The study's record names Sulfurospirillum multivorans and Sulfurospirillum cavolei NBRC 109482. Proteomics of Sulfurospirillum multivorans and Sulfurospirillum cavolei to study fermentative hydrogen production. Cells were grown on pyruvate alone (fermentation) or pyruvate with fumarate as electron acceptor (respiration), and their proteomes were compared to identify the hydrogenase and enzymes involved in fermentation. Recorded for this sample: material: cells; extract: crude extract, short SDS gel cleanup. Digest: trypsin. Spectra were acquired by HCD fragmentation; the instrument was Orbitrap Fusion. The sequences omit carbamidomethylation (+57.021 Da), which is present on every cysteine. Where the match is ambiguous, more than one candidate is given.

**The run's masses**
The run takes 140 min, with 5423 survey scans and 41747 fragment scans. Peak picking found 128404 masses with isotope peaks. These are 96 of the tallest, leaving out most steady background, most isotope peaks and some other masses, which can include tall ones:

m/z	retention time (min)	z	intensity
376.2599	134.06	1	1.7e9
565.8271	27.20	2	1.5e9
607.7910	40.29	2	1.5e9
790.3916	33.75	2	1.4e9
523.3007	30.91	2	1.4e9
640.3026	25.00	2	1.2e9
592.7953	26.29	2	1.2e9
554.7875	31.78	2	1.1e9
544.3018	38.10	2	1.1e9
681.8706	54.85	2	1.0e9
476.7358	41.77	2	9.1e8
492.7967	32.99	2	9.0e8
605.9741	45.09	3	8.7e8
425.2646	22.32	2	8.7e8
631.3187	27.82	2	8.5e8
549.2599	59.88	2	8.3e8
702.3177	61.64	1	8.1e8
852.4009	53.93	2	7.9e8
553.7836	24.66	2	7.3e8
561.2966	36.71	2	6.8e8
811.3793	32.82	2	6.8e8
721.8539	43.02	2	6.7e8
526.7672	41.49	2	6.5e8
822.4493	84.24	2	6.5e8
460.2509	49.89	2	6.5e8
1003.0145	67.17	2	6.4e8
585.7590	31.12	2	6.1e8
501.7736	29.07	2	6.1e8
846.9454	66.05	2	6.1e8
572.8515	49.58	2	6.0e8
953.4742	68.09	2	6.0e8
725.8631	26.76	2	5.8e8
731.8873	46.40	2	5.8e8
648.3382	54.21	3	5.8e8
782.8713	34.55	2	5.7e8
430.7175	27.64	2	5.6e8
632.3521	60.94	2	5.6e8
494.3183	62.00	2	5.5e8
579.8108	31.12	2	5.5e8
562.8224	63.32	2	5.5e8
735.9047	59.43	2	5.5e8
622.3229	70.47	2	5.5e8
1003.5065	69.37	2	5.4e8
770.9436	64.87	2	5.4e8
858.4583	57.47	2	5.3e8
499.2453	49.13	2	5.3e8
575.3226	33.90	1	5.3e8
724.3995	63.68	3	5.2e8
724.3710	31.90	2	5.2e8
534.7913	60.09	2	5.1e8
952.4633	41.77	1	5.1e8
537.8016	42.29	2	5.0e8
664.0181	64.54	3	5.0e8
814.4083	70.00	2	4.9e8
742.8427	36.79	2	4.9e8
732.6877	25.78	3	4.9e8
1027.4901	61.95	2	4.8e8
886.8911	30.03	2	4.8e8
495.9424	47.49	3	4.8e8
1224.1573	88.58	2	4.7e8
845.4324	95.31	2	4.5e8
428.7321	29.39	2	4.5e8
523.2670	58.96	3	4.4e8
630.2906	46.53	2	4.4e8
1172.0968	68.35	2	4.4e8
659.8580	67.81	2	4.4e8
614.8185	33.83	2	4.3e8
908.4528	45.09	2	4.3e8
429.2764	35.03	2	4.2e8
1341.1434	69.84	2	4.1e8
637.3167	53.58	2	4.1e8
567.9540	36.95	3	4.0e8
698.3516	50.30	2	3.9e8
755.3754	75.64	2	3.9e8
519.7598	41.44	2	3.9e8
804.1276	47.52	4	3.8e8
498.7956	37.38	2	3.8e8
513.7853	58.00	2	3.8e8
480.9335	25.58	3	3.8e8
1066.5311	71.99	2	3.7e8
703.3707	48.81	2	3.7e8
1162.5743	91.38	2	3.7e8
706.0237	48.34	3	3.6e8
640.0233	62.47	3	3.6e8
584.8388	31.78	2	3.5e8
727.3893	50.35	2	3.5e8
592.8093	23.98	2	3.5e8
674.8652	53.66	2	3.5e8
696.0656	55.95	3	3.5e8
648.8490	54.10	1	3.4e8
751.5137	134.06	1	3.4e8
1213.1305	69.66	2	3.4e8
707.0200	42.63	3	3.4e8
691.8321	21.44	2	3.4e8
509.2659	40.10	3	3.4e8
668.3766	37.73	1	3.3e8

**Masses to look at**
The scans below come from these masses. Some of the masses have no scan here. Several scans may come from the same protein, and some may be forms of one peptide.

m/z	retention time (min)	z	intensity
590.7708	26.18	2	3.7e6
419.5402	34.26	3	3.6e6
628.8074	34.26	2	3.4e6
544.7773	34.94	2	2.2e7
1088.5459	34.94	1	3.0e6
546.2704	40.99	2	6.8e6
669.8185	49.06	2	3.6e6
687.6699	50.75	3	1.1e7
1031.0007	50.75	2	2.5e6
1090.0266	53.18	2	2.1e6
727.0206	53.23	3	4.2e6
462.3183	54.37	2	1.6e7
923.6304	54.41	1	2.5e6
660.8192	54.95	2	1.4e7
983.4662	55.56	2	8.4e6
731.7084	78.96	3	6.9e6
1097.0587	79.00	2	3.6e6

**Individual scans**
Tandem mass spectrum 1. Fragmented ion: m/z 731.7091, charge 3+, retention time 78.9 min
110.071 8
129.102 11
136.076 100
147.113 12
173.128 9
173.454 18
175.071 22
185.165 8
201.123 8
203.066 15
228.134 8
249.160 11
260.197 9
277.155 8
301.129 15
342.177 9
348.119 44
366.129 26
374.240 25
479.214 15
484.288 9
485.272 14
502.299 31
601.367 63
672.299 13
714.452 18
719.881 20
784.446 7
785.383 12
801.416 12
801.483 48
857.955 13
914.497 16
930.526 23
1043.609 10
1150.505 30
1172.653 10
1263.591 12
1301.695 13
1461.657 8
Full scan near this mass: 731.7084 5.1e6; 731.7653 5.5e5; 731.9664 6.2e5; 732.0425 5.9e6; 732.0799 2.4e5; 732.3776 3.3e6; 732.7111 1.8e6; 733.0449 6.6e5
ID: DSYLLYHEELESLVQNIK
Confidence: high, 99%
Labelled peaks: 147.113 y1 | 260.197 y2 | 374.240 y3 | 502.299 y4 | 601.367 y5 | 714.452 y6 | 801.483 y7 | 930.526 y8 | 1043.609 y9 | 1172.653 y10 | 1301.695 y11 | 719.881 y12 2+ | 801.416 y13 2+ | 857.955 y14 2+ | 914.497 y15 2+ | 203.066 b2 | 366.129 b3 | 479.214 b4 | 1150.505 b9 | 1263.591 b10 | 129.102 y1-H2O | 484.288 y4-H2O | 485.272 y4-NH3 | 348.119 b3-H2O | 1461.657 b12-H2O | 175.071 a2 | 173.128 internal-SL-CO | 201.123 internal-SL | 228.134 internal-VQ | 249.160 internal-YL-CO | 277.155 internal-YL | 301.129 internal-YH | 342.177 internal-VQN | 110.071 imm. H | 136.076 imm. Y

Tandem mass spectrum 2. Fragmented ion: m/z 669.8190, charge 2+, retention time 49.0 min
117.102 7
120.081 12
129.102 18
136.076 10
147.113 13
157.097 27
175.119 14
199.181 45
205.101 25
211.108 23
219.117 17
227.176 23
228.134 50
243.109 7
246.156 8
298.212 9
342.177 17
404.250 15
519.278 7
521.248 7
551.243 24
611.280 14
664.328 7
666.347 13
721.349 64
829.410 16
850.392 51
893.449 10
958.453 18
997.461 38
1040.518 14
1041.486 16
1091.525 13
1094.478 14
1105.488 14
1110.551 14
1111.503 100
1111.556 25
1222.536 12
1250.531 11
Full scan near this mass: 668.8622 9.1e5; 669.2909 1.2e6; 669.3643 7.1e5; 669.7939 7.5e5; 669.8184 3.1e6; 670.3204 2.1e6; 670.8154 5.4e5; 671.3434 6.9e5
ID: GGKGANSPYGWDK as its M+2 isotope
Confidence: very low, 20%
Also possible: MVW(+15.99)DYPEVGPK as its M+2 isotope (very low, 10%); M(+15.99)VWDYPEVGPK as its M+2 isotope (very low, 5%); something unlisted (medium, 65%)
Labelled peaks (best match): 147.113 y1 | 1094.478 y10 | 129.102 y1-H2O | 136.076 imm. Y

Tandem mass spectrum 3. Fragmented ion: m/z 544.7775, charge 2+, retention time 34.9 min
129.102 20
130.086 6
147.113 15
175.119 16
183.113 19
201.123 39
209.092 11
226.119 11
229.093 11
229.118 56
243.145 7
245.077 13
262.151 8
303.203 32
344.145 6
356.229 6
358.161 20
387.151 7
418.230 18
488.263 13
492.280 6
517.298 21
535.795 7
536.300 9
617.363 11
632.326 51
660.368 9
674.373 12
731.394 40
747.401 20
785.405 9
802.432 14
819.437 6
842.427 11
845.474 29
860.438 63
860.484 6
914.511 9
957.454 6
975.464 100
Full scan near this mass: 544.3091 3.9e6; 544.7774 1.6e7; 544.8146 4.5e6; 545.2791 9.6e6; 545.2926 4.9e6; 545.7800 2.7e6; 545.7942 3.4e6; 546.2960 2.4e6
ID: IDEVDVDGVK
Confidence: high, 99%
Labelled peaks: 147.113 y1 | 303.203 y3 | 418.230 y4 | 517.298 y5 | 632.326 y6 | 731.394 y7 | 860.438 y8 | 975.464 y9 | 229.118 b2 | 358.161 b3 | 129.102 y1-H2O | 130.086 y1-NH3 | 842.427 y8-H2O | 957.454 y9-H2O | 201.123 a2 | 245.077 internal-DE | 344.145 internal-DEV | 387.151 internal-DVDG

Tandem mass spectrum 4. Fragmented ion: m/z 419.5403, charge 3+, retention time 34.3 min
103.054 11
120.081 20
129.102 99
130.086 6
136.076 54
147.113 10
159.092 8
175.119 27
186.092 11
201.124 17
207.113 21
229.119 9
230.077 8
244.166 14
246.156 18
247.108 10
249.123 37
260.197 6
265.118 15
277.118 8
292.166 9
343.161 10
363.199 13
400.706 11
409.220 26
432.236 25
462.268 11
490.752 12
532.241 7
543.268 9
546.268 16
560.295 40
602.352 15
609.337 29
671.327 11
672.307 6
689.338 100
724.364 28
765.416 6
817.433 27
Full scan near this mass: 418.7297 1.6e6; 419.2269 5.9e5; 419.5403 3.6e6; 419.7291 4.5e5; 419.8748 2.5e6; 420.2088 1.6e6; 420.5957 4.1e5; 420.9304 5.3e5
ID: FEYKEQWAR
Confidence: high, 99%
Labelled peaks: 175.119 y1 | 246.156 y2 | 432.236 y3 | 560.295 y4 | 689.338 y5 | 817.433 y6 | 409.220 y6 2+ | 490.752 y7 2+ | 277.118 b2 | 543.268 y4-NH3 | 671.327 y5-H2O | 672.307 y5-NH3 | 400.706 y6-NH3 2+ | 546.268 y8-H2O 2+ | 249.123 a2 | 292.166 internal-YK | 120.081 imm. F | 136.076 imm. Y | 159.092 imm. W

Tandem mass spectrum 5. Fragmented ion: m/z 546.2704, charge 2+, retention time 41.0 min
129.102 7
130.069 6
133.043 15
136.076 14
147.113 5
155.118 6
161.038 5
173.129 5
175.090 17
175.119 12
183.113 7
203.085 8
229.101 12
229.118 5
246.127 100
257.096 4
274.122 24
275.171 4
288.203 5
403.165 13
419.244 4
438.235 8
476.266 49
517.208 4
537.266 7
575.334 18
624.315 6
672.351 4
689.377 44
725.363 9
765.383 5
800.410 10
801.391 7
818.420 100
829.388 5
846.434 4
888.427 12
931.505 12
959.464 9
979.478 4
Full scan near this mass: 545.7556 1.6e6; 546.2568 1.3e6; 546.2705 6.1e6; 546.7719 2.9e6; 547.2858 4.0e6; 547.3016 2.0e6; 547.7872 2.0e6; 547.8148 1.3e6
ID: CLENVGMLR
Confidence: high, 99%
Labelled peaks: 175.119 y1 | 288.203 y2 | 419.244 y3 | 476.266 y4 | 575.334 y5 | 689.377 y6 | 818.420 y7 | 931.505 y8 | 274.122 b2 | 403.165 b3 | 517.208 b4 | 672.351 y6-NH3 | 800.410 y7-H2O | 801.391 y7-NH3 | 133.043 a1 | 246.127 a2 | 537.266 prec-H2O 2+

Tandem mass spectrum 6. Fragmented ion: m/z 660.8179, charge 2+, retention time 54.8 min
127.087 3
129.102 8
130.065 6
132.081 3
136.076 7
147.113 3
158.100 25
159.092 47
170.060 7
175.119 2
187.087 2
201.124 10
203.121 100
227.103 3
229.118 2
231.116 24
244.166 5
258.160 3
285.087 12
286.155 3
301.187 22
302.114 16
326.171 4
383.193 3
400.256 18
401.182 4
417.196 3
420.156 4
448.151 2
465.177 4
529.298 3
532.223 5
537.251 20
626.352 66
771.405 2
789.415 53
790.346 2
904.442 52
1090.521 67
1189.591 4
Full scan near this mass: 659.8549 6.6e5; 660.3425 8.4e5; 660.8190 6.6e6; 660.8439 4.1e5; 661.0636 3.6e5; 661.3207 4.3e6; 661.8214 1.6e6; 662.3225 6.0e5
ID: MVWDYPEVGPK
Confidence: high, 99%
Labelled peaks: 147.113 y1 | 244.166 y2 | 301.187 y3 | 400.256 y4 | 529.298 y5 | 626.352 y6 | 789.415 y7 | 904.442 y8 | 1090.521 y9 | 1189.591 y10 | 231.116 b2 | 417.196 b3 | 532.223 b4 | 129.102 y1-H2O | 771.405 y7-H2O | 537.251 y9-NH3 2+ | 203.121 a2 | 201.124 internal-EV-CO | 227.103 internal-PE | 229.118 internal-EV | 258.160 internal-VW-CO | 286.155 internal-VW | 302.114 internal-WD | 326.171 internal-PEV | 383.193 internal-PEVG | 401.182 internal-VWD | 465.177 internal-WDY | 136.076 imm. Y | 159.092 imm. W

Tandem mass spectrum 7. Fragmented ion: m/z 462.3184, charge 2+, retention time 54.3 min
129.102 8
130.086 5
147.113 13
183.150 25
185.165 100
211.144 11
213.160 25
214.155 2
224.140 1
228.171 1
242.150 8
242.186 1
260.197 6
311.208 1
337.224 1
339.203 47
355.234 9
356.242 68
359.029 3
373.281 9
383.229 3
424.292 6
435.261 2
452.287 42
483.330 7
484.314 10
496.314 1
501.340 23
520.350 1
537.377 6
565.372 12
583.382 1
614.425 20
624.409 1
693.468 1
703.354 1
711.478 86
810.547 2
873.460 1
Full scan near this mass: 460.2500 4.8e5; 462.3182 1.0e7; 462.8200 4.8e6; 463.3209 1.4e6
ID: IVPIQLLK
Confidence: high, 99%
Labelled peaks: 147.113 y1 | 260.197 y2 | 373.281 y3 | 501.340 y4 | 614.425 y5 | 711.478 y6 | 356.242 y6 2+ | 810.547 y7 | 213.160 b2 | 129.102 y1-H2O | 130.086 y1-NH3 | 242.186 y2-H2O | 483.330 y4-H2O | 484.314 y4-NH3 | 185.165 a2 | 183.150 internal-PI-CO | 211.144 internal-PI | 214.155 internal-IQ-CO | 242.150 internal-IQ | 339.203 internal-PIQ | 355.234 internal-IQL | 452.287 internal-PIQL | 565.372 internal-PIQLL

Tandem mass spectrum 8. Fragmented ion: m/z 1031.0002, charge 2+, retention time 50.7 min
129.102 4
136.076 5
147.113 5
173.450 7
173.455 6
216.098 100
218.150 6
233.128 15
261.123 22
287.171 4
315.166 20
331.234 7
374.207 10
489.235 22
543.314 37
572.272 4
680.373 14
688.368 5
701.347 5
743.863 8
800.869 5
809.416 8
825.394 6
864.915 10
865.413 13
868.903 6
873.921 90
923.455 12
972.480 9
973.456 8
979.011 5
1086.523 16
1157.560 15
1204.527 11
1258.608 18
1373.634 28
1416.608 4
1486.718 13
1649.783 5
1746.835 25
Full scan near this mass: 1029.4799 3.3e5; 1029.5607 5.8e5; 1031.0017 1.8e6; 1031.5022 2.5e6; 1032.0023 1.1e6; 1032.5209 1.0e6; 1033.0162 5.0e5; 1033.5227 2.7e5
ID: TNVPYLDTANYEHPDLAK
Confidence: high, 99%
Labelled peaks: 147.113 y1 | 218.150 y2 | 331.234 y3 | 543.314 y5 | 680.373 y6 | 809.416 y7 | 972.480 y8 | 1086.523 y9 | 1157.560 y10 | 1258.608 y11 | 1373.634 y12 | 1486.718 y13 | 743.863 y13 2+ | 1649.783 y14 | 825.394 y14 2+ | 1746.835 y15 | 873.921 y15 2+ | 923.455 y16 2+ | 216.098 b2 | 315.166 b3 | 688.368 b6 | 129.102 y1-H2O | 864.915 y15-H2O 2+ | 865.413 y15-NH3 2+ | 287.171 a3 | 233.128 internal-PY-CO | 261.123 internal-PY | 374.207 internal-PYL | 489.235 internal-PYLD | 136.076 imm. Y

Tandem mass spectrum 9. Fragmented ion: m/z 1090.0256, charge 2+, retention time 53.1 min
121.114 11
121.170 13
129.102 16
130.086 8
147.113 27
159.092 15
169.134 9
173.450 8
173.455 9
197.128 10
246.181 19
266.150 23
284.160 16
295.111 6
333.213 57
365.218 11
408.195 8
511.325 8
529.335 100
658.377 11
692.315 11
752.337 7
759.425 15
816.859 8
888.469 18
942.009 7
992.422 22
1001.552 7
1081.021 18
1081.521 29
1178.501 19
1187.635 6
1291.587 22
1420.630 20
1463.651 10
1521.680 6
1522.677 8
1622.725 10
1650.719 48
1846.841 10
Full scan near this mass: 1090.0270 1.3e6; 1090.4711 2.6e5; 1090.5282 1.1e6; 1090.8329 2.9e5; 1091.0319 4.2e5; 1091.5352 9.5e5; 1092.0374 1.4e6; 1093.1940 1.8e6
ID: GRYWENGEWIETEPVSVK
Confidence: high, 99%
Labelled peaks: 147.113 y1 | 246.181 y2 | 333.213 y3 | 529.335 y5 | 658.377 y6 | 759.425 y7 | 888.469 y8 | 1001.552 y9 | 1187.635 y10 | 692.315 b5 | 992.422 b8 | 1178.501 b9 | 1291.587 b10 | 1420.630 b11 | 1521.680 b12 | 1650.719 b13 | 1846.841 b15 | 129.102 y1-H2O | 130.086 y1-NH3 | 511.325 y5-H2O | 752.337 b12-H2O 2+ | 816.859 b13-H2O 2+ | 1622.725 a13 | 1081.021 prec-H2O 2+ | 1081.521 prec-NH3 2+ | 169.134 internal-PV-CO | 197.128 internal-PV | 266.150 internal-PVS-H2O | 284.160 internal-PVS | 159.092 imm. W | 1522.677 b12 isotope

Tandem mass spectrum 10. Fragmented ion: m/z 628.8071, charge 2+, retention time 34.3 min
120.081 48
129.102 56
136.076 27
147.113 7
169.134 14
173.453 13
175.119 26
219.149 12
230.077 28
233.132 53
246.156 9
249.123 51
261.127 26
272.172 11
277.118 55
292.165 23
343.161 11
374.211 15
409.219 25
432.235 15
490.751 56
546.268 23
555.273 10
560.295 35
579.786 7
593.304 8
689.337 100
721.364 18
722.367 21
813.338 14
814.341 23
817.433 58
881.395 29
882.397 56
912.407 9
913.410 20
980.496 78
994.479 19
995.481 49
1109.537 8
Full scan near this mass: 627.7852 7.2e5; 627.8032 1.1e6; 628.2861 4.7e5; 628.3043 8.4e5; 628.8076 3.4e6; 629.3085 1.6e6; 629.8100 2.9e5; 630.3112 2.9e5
Same neutral mass as scan 4, at another charge and at about the same time. Recurring here: that scan's y1, y2, y3, y4, y5, y6, y6 2+ and y7 2+.
ID: FEYKEQWAR
Confidence: high, 99%
Labelled peaks: 175.119 y1 | 246.156 y2 | 432.235 y3 | 560.295 y4 | 689.337 y5 | 817.433 y6 | 409.219 y6 2+ | 980.496 y7 | 490.751 y7 2+ | 1109.537 y8 | 555.273 y8 2+ | 277.118 b2 | 546.268 y8-H2O 2+ | 249.123 a2 | 292.165 internal-YK | 120.081 imm. F | 136.076 imm. Y
Probable second peptide in the scan: M(+15.99)IICGASAYPR/2 at m/z 627.80, with 261.127 b2 | 272.172 y2 | 374.211 b3 | 593.304 y5 | 721.364 y7 | 881.395 y8 | 994.479 y9

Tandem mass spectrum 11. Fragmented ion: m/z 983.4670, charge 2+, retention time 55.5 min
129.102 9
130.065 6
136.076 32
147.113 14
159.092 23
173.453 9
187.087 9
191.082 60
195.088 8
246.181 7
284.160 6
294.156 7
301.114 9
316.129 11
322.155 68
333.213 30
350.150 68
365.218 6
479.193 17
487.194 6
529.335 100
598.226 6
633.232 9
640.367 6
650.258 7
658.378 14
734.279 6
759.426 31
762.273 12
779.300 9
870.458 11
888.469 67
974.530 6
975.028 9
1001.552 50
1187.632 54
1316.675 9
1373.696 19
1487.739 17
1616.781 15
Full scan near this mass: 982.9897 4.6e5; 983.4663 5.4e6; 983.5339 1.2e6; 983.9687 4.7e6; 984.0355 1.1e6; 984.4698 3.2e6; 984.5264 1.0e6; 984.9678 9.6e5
Compared with scan 9, the neutral mass is about 213.12 Da lighter. Shared peaks include that scan's y2, y3, y5, y6, y7, y8, y9 and y10. Shifted by that mass: scan 9's b5 to 479.193 (b3 here), b8 to 779.300 (b6 here).
ID: YWENGEWIETEPVSVK
Confidence: high, 99%
Labelled peaks: 147.113 y1 | 246.181 y2 | 333.213 y3 | 529.335 y5 | 658.378 y6 | 759.426 y7 | 888.469 y8 | 1001.552 y9 | 1187.632 y10 | 1316.675 y11 | 1373.696 y12 | 1487.739 y13 | 1616.781 y14 | 350.150 b2 | 479.193 b3 | 650.258 b5 | 779.300 b6 | 129.102 y1-H2O | 640.367 y6-H2O | 870.458 y8-H2O | 633.232 b5-NH3 | 762.273 b6-NH3 | 322.155 a2 | 284.160 internal-PVS | 301.114 internal-ENG | 316.129 internal-WE | 487.194 internal-WENG | 136.076 imm. Y | 159.092 imm. W

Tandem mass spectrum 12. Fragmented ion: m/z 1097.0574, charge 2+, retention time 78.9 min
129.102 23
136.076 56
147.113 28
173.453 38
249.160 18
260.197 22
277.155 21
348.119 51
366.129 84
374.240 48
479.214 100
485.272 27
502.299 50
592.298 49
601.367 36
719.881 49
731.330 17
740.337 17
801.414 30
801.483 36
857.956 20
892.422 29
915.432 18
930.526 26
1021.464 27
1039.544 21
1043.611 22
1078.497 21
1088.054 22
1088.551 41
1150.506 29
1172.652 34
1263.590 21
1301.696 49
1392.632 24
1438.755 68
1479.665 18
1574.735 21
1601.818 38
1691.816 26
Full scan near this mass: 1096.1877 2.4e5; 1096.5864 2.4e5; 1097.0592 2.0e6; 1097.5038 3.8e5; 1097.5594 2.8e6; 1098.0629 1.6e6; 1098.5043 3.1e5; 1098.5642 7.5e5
The same neutral mass as scan 1, in a different charge state and at about the same time. Recurring here: that scan's y7, y8, y9, y10, y11, y12 2+, y13 2+ and y14 2+.
ID: DSYLLYHEELESLVQNIK
Confidence: high, 99%
Labelled peaks: 147.113 y1 | 260.197 y2 | 374.240 y3 | 502.299 y4 | 601.367 y5 | 801.483 y7 | 930.526 y8 | 1043.611 y9 | 1172.652 y10 | 1301.696 y11 | 1438.755 y12 | 719.881 y12 2+ | 1601.818 y13 | 801.414 y13 2+ | 857.956 y14 2+ | 1039.544 y17 2+ | 366.129 b3 | 479.214 b4 | 592.298 b5 | 892.422 b7 | 1021.464 b8 | 1150.506 b9 | 1263.590 b10 | 1392.632 b11 | 1479.665 b12 | 740.337 b12 2+ | 1691.816 b14 | 129.102 y1-H2O | 485.272 y4-NH3 | 348.119 b3-H2O | 731.330 b12-H2O 2+ | 1574.735 b13-H2O | 1088.054 prec-H2O 2+ | 1088.551 prec-NH3 2+ | 249.160 internal-YL-CO | 277.155 internal-YL | 136.076 imm. Y

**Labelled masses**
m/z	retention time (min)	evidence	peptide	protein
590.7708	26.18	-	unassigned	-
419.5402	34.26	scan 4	FEYKEQWAR	Saccharopine dehydrogenase, putative (A0AA86AR64)
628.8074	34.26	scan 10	FEYKEQWAR	Saccharopine dehydrogenase, putative (A0AA86AR64)
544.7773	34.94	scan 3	IDEVDVDGVK	Saccharopine dehydrogenase, putative (A0AA86AR64)
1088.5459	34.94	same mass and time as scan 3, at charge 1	IDEVDVDGVK	Saccharopine dehydrogenase, putative (A0AA86AR64)
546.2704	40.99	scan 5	CLENVGMLR	Saccharopine dehydrogenase, putative (A0AA86AR64)
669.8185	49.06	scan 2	GGKGANSPYGWDK as its M+2 isotope (only a guess)	-
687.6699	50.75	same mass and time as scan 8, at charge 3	TNVPYLDTANYEHPDLAK	Saccharopine dehydrogenase, putative (A0AA86AR64)
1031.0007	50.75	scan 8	TNVPYLDTANYEHPDLAK	Saccharopine dehydrogenase, putative (A0AA86AR64)
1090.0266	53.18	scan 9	GRYWENGEWIETEPVSVK	Saccharopine dehydrogenase, putative (A0AA86AR64)
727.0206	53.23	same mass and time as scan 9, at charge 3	GRYWENGEWIETEPVSVK	Saccharopine dehydrogenase, putative (A0AA86AR64)
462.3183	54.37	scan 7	IVPIQLLK	Saccharopine dehydrogenase, putative (A0AA86AR64)
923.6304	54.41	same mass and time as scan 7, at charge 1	IVPIQLLK	Saccharopine dehydrogenase, putative (A0AA86AR64)
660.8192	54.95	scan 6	MVWDYPEVGPK	Saccharopine dehydrogenase, putative (A0AA86AR64)
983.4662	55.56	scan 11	YWENGEWIETEPVSVK	Saccharopine dehydrogenase, putative (A0AA86AR64)
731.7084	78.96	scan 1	DSYLLYHEELESLVQNIK	Saccharopine dehydrogenase, putative (A0AA86AR64)
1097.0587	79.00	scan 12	DSYLLYHEELESLVQNIK	Saccharopine dehydrogenase, putative (A0AA86AR64)

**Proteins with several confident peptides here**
- Scans 1, 3, 4, 5, 6, 7, 8, 9, 10, 11 and 12: 9 peptides of Saccharopine dehydrogenase, putative (SMUL_2982, A0AA86AR64). These scans cover residues 99-125, 196-242 and 263-289 of its 404 residues.